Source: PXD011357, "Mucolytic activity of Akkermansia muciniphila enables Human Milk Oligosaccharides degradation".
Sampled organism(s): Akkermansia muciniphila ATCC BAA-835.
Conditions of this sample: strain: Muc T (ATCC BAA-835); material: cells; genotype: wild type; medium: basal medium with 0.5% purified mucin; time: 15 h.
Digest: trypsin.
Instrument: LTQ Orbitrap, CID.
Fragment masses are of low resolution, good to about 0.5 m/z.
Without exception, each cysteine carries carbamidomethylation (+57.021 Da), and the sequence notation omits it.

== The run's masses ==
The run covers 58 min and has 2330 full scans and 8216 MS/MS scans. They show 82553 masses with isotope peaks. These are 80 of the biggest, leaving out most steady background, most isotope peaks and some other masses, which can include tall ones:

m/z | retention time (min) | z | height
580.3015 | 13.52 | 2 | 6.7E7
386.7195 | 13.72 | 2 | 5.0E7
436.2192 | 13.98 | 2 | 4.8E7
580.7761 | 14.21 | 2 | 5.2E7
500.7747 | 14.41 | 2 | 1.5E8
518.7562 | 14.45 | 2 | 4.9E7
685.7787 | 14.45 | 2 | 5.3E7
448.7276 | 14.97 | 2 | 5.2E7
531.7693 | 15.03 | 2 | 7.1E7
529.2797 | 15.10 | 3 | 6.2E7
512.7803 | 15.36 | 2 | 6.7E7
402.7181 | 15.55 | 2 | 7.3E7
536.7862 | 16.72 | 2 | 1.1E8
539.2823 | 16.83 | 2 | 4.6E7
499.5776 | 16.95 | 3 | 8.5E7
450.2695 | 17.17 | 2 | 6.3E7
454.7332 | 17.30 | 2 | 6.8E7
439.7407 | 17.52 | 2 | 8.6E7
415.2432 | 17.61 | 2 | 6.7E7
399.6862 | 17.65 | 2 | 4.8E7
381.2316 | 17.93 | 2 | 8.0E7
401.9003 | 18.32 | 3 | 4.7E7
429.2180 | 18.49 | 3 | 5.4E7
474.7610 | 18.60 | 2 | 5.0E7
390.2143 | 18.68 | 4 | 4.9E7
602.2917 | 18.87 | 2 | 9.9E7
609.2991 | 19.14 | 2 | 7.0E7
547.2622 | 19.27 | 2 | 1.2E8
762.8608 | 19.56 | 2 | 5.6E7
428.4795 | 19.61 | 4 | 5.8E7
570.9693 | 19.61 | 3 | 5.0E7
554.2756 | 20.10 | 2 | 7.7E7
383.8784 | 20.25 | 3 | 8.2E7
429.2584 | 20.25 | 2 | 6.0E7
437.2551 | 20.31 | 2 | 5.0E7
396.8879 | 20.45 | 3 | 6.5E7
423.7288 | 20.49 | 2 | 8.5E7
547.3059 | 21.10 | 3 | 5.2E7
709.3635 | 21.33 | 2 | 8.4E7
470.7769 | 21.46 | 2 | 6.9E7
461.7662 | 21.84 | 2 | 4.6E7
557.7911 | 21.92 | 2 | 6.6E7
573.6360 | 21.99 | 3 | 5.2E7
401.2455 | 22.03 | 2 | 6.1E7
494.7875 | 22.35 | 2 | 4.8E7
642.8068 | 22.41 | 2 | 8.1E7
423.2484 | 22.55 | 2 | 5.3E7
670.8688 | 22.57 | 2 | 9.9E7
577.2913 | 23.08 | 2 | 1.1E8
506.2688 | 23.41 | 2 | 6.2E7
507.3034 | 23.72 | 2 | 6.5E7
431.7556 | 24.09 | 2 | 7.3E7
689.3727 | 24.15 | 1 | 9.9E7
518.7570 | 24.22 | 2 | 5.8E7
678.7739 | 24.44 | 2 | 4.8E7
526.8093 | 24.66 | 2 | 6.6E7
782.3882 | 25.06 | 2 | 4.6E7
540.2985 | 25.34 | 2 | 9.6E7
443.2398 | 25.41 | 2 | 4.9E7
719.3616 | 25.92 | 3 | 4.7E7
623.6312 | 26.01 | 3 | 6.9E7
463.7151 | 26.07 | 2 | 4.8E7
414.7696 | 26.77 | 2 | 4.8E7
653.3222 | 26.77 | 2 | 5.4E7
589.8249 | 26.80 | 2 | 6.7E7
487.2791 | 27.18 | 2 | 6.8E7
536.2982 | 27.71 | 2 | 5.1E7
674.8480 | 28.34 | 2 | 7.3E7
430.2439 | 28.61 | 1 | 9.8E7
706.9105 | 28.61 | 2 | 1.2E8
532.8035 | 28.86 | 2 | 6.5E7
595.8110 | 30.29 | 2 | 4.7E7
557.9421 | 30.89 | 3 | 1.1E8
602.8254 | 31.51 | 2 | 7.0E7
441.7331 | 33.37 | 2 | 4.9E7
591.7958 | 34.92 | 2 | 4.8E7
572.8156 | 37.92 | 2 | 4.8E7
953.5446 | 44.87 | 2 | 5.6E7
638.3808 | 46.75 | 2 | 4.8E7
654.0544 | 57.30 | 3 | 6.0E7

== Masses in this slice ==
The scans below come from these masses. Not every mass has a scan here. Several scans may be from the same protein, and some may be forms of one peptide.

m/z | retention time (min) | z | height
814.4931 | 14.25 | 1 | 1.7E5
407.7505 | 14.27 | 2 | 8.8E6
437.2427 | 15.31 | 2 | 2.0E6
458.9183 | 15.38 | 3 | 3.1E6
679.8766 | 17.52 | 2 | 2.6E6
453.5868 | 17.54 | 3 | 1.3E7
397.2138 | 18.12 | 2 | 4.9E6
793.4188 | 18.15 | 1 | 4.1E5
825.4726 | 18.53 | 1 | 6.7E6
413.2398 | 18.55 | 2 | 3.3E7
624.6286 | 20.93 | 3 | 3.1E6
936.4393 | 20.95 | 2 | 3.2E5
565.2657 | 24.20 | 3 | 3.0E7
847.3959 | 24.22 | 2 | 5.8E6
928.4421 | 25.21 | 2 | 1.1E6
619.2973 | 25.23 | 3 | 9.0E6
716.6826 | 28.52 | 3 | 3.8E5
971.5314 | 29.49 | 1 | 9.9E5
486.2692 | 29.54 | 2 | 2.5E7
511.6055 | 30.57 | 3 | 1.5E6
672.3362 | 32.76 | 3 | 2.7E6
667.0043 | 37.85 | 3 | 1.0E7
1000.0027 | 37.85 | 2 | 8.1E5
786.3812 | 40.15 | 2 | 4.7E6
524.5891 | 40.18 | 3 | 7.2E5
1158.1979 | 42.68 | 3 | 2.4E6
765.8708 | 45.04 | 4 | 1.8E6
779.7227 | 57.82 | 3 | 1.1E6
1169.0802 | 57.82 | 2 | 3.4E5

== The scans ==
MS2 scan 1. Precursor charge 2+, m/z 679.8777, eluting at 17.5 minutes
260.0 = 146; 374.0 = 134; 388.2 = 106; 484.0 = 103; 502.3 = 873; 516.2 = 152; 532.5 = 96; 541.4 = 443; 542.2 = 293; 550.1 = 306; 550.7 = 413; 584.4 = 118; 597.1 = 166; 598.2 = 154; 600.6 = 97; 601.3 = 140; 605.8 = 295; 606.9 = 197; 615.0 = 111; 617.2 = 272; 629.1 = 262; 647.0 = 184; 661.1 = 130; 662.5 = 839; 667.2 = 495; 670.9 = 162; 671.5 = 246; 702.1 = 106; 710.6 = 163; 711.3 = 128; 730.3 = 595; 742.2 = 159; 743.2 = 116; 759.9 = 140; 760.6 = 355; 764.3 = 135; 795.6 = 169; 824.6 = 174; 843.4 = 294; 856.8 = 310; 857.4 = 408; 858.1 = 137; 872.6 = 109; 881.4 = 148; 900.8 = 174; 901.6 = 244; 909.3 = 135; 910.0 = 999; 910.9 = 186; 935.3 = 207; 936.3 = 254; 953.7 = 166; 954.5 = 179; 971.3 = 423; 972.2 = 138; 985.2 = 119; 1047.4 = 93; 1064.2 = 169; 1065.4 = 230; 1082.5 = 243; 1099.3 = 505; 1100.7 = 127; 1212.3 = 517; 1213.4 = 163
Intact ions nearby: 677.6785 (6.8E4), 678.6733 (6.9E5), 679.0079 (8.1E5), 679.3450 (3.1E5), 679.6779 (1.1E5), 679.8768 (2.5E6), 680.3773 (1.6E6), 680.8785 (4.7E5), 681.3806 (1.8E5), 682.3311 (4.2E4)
Interpreted peaks: 374.0 -> y(3) +NIK, 502.3 -> y(4) +K, 617.2 -> y(5) +D, 730.3 -> y(6) +L, 843.4 -> y(7) +I, 971.3 -> y(8) +Q, 388.2 -> b(3) +MQQ, 516.2 -> b(4) +Q, 629.1 -> b(5) +I, 742.2 -> b(6) +L, 857.4 -> b(7) +D, 985.2 -> b(8) +K, 1212.3 -> b(10) +NI, 260.0 -> b(2) or y(2), 550.1 -> y(9)^2 or b(9)^2, 1099.3 -> y(9) or b(9), 670.9 -> p-H2O^2, 972.2 -> y(8) 13C, 1213.4 -> b(10) 13C
Putative peptide: MQQQILDKNIK (prob. 0.50) or MQQQILDKNLK (prob. 0.50)
The I/L forms fit the peaks equally well.

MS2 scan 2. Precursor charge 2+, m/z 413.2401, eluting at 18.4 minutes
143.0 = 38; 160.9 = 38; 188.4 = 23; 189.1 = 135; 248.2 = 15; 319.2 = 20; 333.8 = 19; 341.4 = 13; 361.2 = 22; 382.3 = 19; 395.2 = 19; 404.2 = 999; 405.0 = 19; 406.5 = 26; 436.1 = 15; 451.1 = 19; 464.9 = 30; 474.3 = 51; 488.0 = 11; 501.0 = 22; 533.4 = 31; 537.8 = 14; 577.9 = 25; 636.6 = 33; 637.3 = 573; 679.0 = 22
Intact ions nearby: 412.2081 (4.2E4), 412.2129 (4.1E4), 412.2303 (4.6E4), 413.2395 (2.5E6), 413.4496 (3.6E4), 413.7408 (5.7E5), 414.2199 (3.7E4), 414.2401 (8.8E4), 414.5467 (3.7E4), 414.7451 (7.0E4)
Interpreted peaks: 248.2 -> y(2) +TK, 361.2 -> y(3) +I, 474.3 -> y(4) +L, 637.3 -> y(5) +Y, 189.1 -> b(2) +ST, 160.9 -> a(2), 404.2 -> p-H2O^2
Putative peptide: STYLITK (prob. 0.99)

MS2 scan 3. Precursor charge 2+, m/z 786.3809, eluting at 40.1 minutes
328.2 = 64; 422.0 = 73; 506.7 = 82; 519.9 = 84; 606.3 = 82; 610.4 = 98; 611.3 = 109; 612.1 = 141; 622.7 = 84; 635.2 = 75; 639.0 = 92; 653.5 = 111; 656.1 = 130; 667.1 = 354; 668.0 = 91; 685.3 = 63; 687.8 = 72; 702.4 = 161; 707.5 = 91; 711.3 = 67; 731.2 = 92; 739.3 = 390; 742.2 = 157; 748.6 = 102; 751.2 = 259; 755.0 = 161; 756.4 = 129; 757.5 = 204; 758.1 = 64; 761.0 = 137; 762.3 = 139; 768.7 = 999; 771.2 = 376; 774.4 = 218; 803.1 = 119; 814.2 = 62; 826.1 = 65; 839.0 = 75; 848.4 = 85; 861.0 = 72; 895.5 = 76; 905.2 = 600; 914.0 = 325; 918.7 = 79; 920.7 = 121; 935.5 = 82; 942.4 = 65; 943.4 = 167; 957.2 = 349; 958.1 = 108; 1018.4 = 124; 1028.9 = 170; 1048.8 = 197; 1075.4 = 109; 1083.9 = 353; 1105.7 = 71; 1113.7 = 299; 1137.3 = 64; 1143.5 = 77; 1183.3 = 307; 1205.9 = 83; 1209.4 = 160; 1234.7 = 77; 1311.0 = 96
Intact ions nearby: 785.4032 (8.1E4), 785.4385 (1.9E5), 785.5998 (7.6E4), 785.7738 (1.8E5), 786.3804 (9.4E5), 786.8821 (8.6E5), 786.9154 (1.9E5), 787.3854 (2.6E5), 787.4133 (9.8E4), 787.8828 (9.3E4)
Interpreted peaks: 761.0 -> y(8), 848.4 -> y(9) +S, 905.2 -> y(10) +G, 1018.4 -> y(11) +L, 1075.4 -> y(12) +G, 685.3 -> y(14)^2 +FF, 667.1 -> b(6), 1183.3 -> b(12), 639.0 -> a(6), 668.0 -> b(6) 13C
Putative peptide: AMFFGLGSDGTVGANK (prob. 0.99)

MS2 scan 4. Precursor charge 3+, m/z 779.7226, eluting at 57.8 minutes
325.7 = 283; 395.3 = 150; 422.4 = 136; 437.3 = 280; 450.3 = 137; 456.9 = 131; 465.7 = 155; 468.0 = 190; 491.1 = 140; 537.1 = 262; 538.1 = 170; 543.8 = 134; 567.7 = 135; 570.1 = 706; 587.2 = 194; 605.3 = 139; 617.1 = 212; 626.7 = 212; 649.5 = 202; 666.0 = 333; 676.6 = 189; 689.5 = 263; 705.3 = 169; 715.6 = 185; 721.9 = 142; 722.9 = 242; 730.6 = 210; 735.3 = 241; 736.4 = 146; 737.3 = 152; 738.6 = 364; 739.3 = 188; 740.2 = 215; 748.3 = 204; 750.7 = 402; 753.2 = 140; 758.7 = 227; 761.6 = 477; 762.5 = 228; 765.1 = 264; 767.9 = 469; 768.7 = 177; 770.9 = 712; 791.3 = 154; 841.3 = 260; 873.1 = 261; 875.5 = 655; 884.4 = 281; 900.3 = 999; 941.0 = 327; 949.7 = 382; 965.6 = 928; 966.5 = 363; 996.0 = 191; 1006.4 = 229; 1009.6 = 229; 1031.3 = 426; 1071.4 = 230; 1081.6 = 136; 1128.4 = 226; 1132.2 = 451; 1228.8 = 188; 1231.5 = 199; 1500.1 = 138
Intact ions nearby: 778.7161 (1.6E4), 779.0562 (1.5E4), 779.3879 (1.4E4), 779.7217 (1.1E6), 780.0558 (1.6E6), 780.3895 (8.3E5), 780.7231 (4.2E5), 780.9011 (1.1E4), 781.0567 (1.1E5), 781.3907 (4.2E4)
Interpreted peaks: 738.6 -> y(6), 748.3 -> y(13)^2, 884.4 -> y(17)^2, 949.7 -> y(18)^2 +M, 1006.4 -> y(19)^2 +L, 750.7 -> b(15)^2, 900.3 -> b(18)^2 +VEA, 1031.3 -> b(20)^2 +MM, 875.5 -> y(17)-H2O^2, 941.0 -> y(18)-H2O^2
Putative peptide: VIILMGSGAEAVEETVEAMMTR (prob. 0.90)

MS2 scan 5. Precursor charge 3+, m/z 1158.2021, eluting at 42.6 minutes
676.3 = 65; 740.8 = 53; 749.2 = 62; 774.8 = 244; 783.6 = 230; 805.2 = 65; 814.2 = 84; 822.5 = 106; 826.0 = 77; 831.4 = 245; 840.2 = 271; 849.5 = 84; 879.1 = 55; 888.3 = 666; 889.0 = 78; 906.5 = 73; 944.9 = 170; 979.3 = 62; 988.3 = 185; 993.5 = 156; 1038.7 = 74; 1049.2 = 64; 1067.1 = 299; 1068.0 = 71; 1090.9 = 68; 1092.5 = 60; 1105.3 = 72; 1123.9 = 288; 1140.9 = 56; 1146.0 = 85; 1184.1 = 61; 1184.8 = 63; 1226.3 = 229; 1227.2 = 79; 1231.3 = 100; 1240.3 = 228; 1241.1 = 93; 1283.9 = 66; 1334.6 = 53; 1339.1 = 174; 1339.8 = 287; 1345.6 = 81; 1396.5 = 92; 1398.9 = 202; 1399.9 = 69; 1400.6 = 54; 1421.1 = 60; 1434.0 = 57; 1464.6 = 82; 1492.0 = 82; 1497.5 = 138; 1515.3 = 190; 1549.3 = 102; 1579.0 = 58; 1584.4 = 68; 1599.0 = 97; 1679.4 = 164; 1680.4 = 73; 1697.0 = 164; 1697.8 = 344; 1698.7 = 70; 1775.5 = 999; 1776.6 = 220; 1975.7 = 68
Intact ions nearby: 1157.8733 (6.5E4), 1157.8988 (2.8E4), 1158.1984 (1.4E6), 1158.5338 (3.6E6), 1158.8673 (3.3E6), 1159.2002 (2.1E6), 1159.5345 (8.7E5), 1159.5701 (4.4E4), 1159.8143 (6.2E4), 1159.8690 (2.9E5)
Interpreted peaks: 676.3 -> y(6), 805.2 -> y(7) +E, 906.5 -> y(8) +T, 993.5 -> y(9) +S, 1400.6 -> y(12) +EDY, 1515.3 -> y(13) +D, 1775.5 -> y(15) +PY, 888.3 -> y(15)^2, 944.9 -> y(16)^2 +L, 1975.7 -> y(17) +S, 988.3 -> y(17)^2, 1067.1 -> y(19)^2 +GT, 1123.9 -> y(20)^2 +L, 1345.6 -> y(24)^2, 1226.3 -> b(11), 1339.8 -> b(12) +L, 1396.5 -> b(13) +G, 1697.8 -> b(16) +TSL, 849.5 -> b(16)^2, 1240.3 -> b(22)^2, 1283.9 -> b(23)^2 +S, 1334.6 -> b(24)^2 +T, 1398.9 -> b(25)^2 +E, 1492.0 -> b(27)^2 +AD, 1549.3 -> b(28)^2 +D, 1599.0 -> b(29)^2 +V, 1092.5 -> b(20)-H2O^2, 840.2 -> b(16)-H2O^2 or y(14)^2, 1231.3 -> y(22)^2 or b(22)-H2O^2, 1497.5 -> b(14) or y(13)-H2O, 1227.2 -> b(11) 13C, 1698.7 -> b(16) 13C, 1776.6 -> y(15) 13C
Putative peptide: NHFTIGINDDVLGTSLPYDEDYSTEADDVTR (prob. 0.50) or NHFTIGINDDVLGTSIPYDEDYSTEADDVTR (prob. 0.50)
The I/L forms fit the peaks equally well.

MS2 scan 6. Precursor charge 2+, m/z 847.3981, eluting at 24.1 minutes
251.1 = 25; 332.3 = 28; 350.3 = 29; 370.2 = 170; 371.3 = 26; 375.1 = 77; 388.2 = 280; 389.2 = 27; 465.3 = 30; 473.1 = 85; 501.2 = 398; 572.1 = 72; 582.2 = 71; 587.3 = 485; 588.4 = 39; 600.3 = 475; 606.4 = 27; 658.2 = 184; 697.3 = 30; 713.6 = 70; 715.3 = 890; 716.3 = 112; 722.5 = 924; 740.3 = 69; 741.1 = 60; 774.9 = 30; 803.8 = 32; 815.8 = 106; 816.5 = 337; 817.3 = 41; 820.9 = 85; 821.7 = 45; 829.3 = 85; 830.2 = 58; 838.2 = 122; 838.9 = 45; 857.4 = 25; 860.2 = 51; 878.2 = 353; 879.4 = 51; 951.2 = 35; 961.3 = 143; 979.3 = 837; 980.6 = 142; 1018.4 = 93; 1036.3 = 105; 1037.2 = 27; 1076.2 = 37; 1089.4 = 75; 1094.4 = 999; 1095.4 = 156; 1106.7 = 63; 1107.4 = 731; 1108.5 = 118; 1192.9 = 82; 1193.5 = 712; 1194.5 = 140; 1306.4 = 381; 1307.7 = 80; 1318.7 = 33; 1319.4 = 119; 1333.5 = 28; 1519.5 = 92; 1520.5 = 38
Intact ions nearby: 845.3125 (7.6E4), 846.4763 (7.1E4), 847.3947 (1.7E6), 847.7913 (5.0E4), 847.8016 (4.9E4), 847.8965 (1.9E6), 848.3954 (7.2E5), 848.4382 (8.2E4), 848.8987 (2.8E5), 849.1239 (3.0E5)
Interpreted peaks: 375.1 -> y(3) +AER, 587.3 -> y(5) +PD, 658.2 -> y(6) +A, 816.5 -> y(8) +TG, 979.3 -> y(9) +Y, 1094.4 -> y(10) +D, 1193.5 -> y(11) +V, 1306.4 -> y(12) +L, 722.5 -> y(13)^2 +H, 803.8 -> y(14)^2 +Y, 251.1 -> b(2) +SY, 388.2 -> b(3) +H, 501.2 -> b(4) +L, 600.3 -> b(5) +V, 878.2 -> b(7) +DY, 1036.3 -> b(9) +TG, 1107.4 -> b(10) +A, 1319.4 -> b(12) +PD, 1519.5 -> b(14) +AE, 370.2 -> b(3)-H2O, 582.2 -> b(5)-H2O, 860.2 -> b(7)-H2O, 1018.4 -> b(9)-H2O, 1089.4 -> b(10)-H2O, 473.1 -> a(4) or y(4)-NH3, 715.3 -> y(7) or b(6), 961.3 -> b(8)-H2O or y(9)-H2O, 838.2 -> p-H2O^2, 371.3 -> b(3)-H2O 13C, 389.2 -> b(3) 13C, 588.4 -> y(5) 13C, 817.3 -> y(8) 13C, 879.4 -> b(7) 13C, 1037.2 -> b(9) 13C, 1095.4 -> y(10) 13C, 1108.5 -> b(10) 13C, 1194.5 -> y(11) 13C, 1520.5 -> b(14) 13C
Putative peptide: SYHLVDYTGAPDAER (prob. 0.99)

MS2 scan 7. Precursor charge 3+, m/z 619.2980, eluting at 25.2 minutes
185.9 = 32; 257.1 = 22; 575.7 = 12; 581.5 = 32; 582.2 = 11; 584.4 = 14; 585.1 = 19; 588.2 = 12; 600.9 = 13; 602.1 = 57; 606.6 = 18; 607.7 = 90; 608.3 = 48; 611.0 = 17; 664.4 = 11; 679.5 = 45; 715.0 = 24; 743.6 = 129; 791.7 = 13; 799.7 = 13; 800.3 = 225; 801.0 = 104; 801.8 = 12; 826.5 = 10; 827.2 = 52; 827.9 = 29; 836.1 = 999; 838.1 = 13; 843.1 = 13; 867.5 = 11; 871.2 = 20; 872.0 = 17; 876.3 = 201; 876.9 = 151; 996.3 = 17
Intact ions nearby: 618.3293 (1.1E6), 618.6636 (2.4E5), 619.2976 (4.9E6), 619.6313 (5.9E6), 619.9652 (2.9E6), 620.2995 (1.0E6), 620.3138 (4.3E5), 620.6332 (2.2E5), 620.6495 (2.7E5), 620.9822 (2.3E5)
Interpreted peaks: 679.5 -> y(12)^2, 715.0 -> y(13)^2 +A, 743.6 -> y(14)^2 +G, 800.3 -> y(15)^2 +N, 836.1 -> y(16)^2 +A, 581.5 -> y(17)^3 +A, 185.9 -> b(2) +NA, 257.1 -> b(3) +A
Putative peptide: NAANGATFLMNSPHPADK (prob. 0.90)

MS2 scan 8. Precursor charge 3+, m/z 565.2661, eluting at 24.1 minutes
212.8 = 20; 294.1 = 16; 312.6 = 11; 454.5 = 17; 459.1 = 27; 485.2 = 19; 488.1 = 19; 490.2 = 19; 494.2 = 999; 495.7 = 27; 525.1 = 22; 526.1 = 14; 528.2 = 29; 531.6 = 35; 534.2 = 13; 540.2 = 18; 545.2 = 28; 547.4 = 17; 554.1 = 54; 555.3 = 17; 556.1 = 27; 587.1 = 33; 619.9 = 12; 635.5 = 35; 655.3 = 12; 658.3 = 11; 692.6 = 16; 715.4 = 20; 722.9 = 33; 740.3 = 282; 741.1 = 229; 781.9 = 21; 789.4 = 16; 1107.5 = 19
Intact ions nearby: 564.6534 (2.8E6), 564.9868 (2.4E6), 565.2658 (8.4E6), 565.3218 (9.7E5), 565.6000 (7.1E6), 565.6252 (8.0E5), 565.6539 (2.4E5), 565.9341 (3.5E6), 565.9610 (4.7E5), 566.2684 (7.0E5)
Interpreted peaks: 587.1 -> y(5), 1107.5 -> b(10), 554.1 -> b(10)^2, 545.2 -> b(10)-H2O^2
Putative peptide: SYHLVDYTGAPDAER (prob. 0.90)

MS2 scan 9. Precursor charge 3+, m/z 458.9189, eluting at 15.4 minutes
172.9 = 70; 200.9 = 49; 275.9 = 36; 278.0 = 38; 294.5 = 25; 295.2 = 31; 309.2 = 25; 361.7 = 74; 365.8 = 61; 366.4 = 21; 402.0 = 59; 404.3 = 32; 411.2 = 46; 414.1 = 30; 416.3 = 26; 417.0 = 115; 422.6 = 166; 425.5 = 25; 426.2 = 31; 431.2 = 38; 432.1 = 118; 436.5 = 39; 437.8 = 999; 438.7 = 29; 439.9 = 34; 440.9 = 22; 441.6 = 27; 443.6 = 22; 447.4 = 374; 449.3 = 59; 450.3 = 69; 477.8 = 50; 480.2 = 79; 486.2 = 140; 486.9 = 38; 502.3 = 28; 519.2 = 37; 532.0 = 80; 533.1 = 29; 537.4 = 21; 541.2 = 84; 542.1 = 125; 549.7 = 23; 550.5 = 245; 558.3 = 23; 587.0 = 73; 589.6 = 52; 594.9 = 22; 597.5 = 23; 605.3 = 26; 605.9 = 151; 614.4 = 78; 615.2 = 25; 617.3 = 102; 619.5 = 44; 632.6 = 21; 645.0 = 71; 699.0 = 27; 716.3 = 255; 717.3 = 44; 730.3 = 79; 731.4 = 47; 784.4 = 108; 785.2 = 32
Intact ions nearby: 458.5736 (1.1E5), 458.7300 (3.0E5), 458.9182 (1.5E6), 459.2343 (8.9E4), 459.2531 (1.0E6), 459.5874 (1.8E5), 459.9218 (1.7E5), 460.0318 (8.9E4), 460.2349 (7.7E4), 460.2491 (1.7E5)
Interpreted peaks: 502.3 -> y(4), 617.3 -> y(5) +D, 730.3 -> y(6) +L, 422.6 -> y(7)^2 +I, 486.2 -> y(8)^2 +Q, 550.5 -> y(9)^2 +Q, 275.9 -> b(2) +M(+15.99)Q, 532.0 -> b(4) +QQ, 541.2 -> y(9)-H2O^2, 605.9 -> b(10)-H2O^2 or y(10)-NH3^2, 533.1 -> b(4) 13C, 731.4 -> y(6) 13C
Putative peptide: M(+15.99)QQQILDKNIK (prob. 0.50) or M(+15.99)QQQILDKNLK (prob. 0.50)
The I/L forms fit the peaks equally well.

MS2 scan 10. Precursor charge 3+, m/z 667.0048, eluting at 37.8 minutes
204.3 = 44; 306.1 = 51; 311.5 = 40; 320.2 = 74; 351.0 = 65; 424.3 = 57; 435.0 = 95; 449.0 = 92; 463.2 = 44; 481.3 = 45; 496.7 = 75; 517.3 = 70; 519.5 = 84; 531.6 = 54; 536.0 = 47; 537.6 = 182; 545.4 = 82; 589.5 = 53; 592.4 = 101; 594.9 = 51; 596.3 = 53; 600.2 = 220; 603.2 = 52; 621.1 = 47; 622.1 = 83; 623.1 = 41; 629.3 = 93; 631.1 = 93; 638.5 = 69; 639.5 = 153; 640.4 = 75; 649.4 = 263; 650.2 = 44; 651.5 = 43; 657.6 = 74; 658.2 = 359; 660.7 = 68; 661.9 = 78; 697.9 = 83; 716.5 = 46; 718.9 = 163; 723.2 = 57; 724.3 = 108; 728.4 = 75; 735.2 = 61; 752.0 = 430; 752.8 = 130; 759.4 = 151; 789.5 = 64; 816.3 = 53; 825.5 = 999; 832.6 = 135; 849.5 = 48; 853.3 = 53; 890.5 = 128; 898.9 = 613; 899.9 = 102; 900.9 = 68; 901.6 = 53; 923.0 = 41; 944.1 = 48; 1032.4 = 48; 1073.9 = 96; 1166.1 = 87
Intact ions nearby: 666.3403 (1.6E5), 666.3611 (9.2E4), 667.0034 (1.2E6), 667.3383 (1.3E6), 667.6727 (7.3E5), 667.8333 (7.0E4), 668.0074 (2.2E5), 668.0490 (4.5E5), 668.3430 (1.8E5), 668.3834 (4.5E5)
Interpreted peaks: 759.4 -> y(7), 537.6 -> y(11)^2, 594.9 -> y(12)^2 +D, 638.5 -> y(13)^2 +S, 752.0 -> y(16)^2 +GLG, 825.5 -> y(17)^2 +F, 898.9 -> y(18)^2 +F, 724.3 -> b(7), 592.4 -> b(12)^2, 629.3 -> y(13)-H2O^2, 649.4 -> b(6)-H2O, 658.2 -> y(14)-H2O^2 or y(14)-NH3^2, 650.2 -> b(6)-H2O 13C
Putative peptide: AMFFGLGSDGTVGANKDAIK (prob. 0.90)

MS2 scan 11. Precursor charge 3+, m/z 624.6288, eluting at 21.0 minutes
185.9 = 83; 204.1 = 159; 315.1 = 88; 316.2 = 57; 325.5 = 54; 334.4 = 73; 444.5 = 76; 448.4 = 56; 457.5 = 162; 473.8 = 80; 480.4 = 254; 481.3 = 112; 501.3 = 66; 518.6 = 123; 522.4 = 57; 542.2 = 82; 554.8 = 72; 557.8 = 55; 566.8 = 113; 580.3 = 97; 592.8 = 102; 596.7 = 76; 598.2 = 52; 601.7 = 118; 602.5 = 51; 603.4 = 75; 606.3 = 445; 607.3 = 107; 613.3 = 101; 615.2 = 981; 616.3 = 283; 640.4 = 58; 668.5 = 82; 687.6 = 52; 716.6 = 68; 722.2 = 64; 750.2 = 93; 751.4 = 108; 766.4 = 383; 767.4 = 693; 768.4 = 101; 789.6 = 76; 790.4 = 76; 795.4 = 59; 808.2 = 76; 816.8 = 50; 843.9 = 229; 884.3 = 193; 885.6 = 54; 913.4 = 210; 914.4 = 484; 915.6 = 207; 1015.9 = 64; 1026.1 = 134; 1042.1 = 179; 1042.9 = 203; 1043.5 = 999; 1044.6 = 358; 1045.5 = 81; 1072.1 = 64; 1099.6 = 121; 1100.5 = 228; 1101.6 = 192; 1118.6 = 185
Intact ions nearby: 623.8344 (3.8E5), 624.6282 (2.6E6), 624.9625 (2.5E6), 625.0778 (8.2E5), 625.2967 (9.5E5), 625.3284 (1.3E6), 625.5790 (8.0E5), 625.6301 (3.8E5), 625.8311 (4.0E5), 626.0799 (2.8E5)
Against scan 7, this peptide measures about 15.99 Da heavier. The peaks in common include that scan's b(2). Moved by the same mass, divided by the ion's charge: that scan's y(12)^2 to 687.6, y(16)^2 to 843.9.
Interpreted peaks: 751.4 -> y(7), 687.6 -> y(12)^2, 843.9 -> y(16)^2, 185.9 -> b(2) +NA, 315.1 -> y(3)-H2O
Putative peptide: NAANGATFLM(+15.99)NSPHPADK (prob. 0.85)

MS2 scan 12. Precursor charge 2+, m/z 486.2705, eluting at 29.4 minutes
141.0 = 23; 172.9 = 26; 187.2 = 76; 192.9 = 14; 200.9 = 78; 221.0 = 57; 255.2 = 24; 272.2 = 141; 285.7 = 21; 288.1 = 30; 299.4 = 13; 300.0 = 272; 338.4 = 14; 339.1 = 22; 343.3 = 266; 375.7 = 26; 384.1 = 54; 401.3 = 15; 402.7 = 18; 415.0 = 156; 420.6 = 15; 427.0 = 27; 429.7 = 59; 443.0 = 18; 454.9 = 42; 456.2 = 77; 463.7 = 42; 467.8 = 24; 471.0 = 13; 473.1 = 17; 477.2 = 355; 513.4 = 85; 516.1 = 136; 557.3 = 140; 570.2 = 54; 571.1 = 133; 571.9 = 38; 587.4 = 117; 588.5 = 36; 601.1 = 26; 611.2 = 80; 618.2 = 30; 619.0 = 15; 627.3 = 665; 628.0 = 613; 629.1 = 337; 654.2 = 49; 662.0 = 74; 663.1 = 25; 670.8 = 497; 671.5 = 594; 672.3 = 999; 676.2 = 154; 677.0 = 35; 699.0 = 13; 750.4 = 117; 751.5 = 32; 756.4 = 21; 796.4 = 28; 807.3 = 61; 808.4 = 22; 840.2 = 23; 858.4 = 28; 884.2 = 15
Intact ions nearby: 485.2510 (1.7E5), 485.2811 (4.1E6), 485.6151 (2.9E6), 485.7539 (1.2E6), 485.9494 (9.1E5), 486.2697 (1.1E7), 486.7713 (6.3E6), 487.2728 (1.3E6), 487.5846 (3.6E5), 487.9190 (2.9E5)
Interpreted peaks: 343.3 -> y(3) +PAR, 456.2 -> y(4) +L, 557.3 -> y(5) +T, 672.3 -> y(6) +D, 858.4 -> y(7) +W, 429.7 -> y(7)^2, 300.0 -> b(2) +LW, 415.0 -> b(3) +D, 516.1 -> b(4) +T, 654.2 -> y(6)-H2O, 611.2 -> b(5)-H2O, 272.2 -> a(2), 477.2 -> p-H2O^2
Putative peptide: LWDTLPAR (prob. 0.99)

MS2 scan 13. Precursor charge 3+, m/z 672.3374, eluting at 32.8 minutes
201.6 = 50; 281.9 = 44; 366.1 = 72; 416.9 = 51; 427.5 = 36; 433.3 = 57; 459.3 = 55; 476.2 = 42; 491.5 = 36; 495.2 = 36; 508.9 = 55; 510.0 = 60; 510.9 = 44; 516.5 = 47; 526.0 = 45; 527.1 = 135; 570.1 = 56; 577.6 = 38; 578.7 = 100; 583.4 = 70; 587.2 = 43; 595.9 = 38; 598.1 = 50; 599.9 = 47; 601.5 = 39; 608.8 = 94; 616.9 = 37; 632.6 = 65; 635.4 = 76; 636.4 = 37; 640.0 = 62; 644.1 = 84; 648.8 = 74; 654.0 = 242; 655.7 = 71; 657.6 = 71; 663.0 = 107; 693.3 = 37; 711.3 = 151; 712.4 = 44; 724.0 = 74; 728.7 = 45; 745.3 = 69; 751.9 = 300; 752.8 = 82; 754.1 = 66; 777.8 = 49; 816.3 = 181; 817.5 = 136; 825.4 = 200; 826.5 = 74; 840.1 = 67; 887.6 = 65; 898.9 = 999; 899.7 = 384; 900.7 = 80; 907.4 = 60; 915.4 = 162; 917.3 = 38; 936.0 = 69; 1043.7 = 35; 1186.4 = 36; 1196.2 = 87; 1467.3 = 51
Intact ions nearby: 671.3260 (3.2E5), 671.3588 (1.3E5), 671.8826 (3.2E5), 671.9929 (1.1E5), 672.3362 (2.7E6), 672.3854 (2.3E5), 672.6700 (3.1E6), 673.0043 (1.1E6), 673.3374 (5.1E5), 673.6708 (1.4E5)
Compared with scan 10, this peptide measures about 16.00 Da heavier. The peaks in common include scan 10's y(16)^2, y(17)^2 and y(18)^2.
Interpreted peaks: 816.3 -> y(8), 915.4 -> y(9) +V, 508.9 -> y(10)^2 +T, 751.9 -> y(16)^2, 825.4 -> y(17)^2 +F, 898.9 -> y(18)^2 +F, 366.1 -> b(3) +AM(+15.99)F, 570.1 -> b(5) +FG, 495.2 -> b(4)-H2O
Putative peptide: AM(+15.99)FFGLGSDGTVGANKDAIK (prob. 0.90)

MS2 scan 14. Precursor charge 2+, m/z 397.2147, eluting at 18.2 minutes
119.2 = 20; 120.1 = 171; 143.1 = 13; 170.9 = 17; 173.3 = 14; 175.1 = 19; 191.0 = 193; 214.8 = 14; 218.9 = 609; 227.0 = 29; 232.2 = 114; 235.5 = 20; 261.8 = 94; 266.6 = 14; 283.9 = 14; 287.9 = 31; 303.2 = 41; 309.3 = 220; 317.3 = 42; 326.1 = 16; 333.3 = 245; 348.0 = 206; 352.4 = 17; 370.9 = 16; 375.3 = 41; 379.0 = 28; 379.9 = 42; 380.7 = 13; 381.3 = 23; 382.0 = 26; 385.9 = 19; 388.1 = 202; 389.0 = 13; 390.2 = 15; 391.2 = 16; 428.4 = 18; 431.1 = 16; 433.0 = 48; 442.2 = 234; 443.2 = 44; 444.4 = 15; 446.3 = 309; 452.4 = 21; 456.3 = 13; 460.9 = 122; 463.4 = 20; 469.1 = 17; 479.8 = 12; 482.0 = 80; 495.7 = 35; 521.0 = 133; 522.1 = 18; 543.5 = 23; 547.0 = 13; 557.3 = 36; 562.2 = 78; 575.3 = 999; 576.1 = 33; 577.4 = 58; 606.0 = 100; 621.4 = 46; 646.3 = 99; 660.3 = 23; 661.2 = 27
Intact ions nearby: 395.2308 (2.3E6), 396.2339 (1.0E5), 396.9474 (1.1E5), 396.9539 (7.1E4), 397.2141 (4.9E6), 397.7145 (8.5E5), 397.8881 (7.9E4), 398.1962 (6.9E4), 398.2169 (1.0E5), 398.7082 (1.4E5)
Interpreted peaks: 232.2 -> y(2) +GR, 333.3 -> y(3) +T, 446.3 -> y(4) +L, 575.3 -> y(5) +E, 646.3 -> y(6) +A, 218.9 -> b(2) +FA, 348.0 -> b(3) +E, 562.2 -> b(5) +LT, 557.3 -> y(5)-H2O, 191.0 -> a(2), 388.1 -> p-H2O^2
Putative peptide: FAELTGR (prob. 0.99)

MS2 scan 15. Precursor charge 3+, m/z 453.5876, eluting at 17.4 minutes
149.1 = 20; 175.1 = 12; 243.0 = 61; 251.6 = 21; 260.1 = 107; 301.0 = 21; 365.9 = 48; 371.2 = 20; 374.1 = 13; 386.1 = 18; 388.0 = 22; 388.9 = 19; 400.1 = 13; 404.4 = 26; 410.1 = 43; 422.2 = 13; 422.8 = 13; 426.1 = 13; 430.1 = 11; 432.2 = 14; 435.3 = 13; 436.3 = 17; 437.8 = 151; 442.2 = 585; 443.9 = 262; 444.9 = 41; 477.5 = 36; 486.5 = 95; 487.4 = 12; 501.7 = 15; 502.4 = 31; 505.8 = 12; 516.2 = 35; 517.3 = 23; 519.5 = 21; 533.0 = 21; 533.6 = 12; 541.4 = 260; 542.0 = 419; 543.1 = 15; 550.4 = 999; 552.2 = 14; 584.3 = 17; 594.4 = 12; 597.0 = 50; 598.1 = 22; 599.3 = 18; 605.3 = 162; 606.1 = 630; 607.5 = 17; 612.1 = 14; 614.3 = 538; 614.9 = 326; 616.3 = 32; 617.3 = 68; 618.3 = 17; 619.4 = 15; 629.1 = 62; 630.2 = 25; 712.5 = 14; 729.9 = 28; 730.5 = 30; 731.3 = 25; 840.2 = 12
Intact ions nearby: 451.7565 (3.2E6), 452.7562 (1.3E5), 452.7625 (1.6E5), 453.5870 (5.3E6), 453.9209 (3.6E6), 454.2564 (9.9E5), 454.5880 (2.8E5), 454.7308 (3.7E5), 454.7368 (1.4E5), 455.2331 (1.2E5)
Interpreted peaks: 502.4 -> y(4), 251.6 -> y(4)^2, 617.3 -> y(5) +D, 730.5 -> y(6) +L, 365.9 -> y(6)^2, 486.5 -> y(8)^2 +QI, 614.3 -> y(10)^2 +QQ, 388.0 -> b(3) +MQQ, 516.2 -> b(4) +Q, 629.1 -> b(5) +I, 605.3 -> y(10)-H2O^2, 260.1 -> y(2) or b(2), 541.4 -> b(9)-H2O^2 or y(9)-H2O^2, 550.4 -> y(9)^2 or b(9)^2, 618.3 -> y(5) 13C, 630.2 -> b(5) 13C
Putative peptide: MQQQILDKNIK (prob. 0.50) or MQQQILDKNLK (prob. 0.50)
The I/L forms fit the peaks equally well.

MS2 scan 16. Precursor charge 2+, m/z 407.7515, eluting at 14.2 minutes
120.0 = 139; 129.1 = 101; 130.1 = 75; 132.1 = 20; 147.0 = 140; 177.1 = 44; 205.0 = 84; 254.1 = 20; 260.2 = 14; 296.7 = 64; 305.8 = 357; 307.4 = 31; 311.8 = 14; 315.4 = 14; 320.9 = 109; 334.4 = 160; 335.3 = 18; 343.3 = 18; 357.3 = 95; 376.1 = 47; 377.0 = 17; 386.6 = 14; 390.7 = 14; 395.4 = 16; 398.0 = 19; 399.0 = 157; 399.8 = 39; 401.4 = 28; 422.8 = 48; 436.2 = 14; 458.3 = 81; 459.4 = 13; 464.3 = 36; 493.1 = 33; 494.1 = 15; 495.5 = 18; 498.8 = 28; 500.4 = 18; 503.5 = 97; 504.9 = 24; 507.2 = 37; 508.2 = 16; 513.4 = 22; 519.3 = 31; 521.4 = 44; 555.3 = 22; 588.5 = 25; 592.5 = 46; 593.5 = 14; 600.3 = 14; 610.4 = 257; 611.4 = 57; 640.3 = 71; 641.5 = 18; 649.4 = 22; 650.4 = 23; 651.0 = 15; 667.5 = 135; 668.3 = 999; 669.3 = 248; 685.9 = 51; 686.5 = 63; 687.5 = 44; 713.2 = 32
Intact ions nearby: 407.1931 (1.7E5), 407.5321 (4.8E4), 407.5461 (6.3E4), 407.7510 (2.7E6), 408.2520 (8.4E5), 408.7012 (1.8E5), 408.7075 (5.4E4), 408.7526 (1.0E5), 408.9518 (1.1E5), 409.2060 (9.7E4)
Interpreted peaks: 147.0 -> y(1) +K, 357.3 -> y(3) +PI, 513.4 -> y(4) +R, 610.4 -> y(5) +P, 305.8 -> y(5)^2, 667.5 -> y(6) +G, 334.4 -> y(6)^2, 205.0 -> b(2) +FG, 458.3 -> b(4) +PR, 555.3 -> b(5) +P, 668.3 -> b(6) +I, 129.1 -> y(1)-H2O, 177.1 -> a(2), 399.0 -> p-H2O^2, 459.4 -> b(4) 13C, 611.4 -> y(5) 13C, 669.3 -> b(6) 13C
Putative peptide: FGPRPIK (prob. 0.99)

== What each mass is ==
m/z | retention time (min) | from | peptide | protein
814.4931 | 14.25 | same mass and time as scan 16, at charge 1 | FGPRPIK | Pyruvate flavodoxin/ferredoxin oxidoreductase domain protein (B2UQ98)
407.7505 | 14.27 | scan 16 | FGPRPIK | Pyruvate flavodoxin/ferredoxin oxidoreductase domain protein (B2UQ98)
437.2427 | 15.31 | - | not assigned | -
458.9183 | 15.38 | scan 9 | M(+15.99)QQQILDKNIK (I or L uncertain) | Pyruvate flavodoxin/ferredoxin oxidoreductase domain protein (B2UQ98)
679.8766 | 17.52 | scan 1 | MQQQILDKNIK (I or L uncertain) | Pyruvate flavodoxin/ferredoxin oxidoreductase domain protein (B2UQ98)
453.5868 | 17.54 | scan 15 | MQQQILDKNIK (I or L uncertain) | Pyruvate flavodoxin/ferredoxin oxidoreductase domain protein (B2UQ98)
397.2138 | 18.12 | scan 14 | FAELTGR | Pyruvate flavodoxin/ferredoxin oxidoreductase domain protein (B2UQ98)
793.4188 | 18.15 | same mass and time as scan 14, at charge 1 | FAELTGR | Pyruvate flavodoxin/ferredoxin oxidoreductase domain protein (B2UQ98)
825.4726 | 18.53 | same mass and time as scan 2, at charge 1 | STYLITK | Pyruvate flavodoxin/ferredoxin oxidoreductase domain protein (B2UQ98)
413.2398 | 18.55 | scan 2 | STYLITK | Pyruvate flavodoxin/ferredoxin oxidoreductase domain protein (B2UQ98)
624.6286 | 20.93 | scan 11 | NAANGATFLM(+15.99)NSPHPADK | Pyruvate flavodoxin/ferredoxin oxidoreductase domain protein (B2UQ98)
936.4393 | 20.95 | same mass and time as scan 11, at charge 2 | NAANGATFLM(+15.99)NSPHPADK | Pyruvate flavodoxin/ferredoxin oxidoreductase domain protein (B2UQ98)
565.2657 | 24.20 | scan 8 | SYHLVDYTGAPDAER | Pyruvate flavodoxin/ferredoxin oxidoreductase domain protein (B2UQ98)
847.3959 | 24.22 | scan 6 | SYHLVDYTGAPDAER | Pyruvate flavodoxin/ferredoxin oxidoreductase domain protein (B2UQ98)
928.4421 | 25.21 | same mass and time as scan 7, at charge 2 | NAANGATFLMNSPHPADK | Pyruvate flavodoxin/ferredoxin oxidoreductase domain protein (B2UQ98)
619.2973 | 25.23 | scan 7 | NAANGATFLMNSPHPADK | Pyruvate flavodoxin/ferredoxin oxidoreductase domain protein (B2UQ98)
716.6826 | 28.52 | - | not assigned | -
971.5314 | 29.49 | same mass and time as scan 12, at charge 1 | LWDTLPAR | Pyruvate flavodoxin/ferredoxin oxidoreductase domain protein (B2UQ98)
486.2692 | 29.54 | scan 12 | LWDTLPAR | Pyruvate flavodoxin/ferredoxin oxidoreductase domain protein (B2UQ98)
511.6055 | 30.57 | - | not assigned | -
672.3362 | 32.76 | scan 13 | AM(+15.99)FFGLGSDGTVGANKDAIK | Pyruvate flavodoxin/ferredoxin oxidoreductase domain protein (B2UQ98)
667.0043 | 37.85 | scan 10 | AMFFGLGSDGTVGANKDAIK | Pyruvate flavodoxin/ferredoxin oxidoreductase domain protein (B2UQ98)
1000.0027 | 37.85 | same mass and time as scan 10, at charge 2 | AMFFGLGSDGTVGANKDAIK | Pyruvate flavodoxin/ferredoxin oxidoreductase domain protein (B2UQ98)
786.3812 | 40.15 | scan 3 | AMFFGLGSDGTVGANK | Pyruvate flavodoxin/ferredoxin oxidoreductase domain protein (B2UQ98)
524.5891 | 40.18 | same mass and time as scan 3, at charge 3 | AMFFGLGSDGTVGANK | Pyruvate flavodoxin/ferredoxin oxidoreductase domain protein (B2UQ98)
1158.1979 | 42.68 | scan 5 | NHFTIGINDDVLGTSLPYDEDYSTEADDVTR (I or L uncertain) | Pyruvate flavodoxin/ferredoxin oxidoreductase domain protein (B2UQ98)
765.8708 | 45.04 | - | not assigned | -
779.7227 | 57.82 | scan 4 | VIILMGSGAEAVEETVEAMMTR | Pyruvate flavodoxin/ferredoxin oxidoreductase domain protein (B2UQ98)
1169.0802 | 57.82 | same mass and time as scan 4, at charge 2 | VIILMGSGAEAVEETVEAMMTR | Pyruvate flavodoxin/ferredoxin oxidoreductase domain protein (B2UQ98)

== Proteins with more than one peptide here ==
- Scans 1, 2, 3, 4, 5, 6, 7, 8, 9, 10, 11, 12, 13, 14, 15 and 16: 11 peptides of Pyruvate flavodoxin/ferredoxin oxidoreductase domain protein (Amuc_0799, B2UQ98). These scans cover residues 254-297, 402-452, 483-496 and 516-552 of its 1192 residues.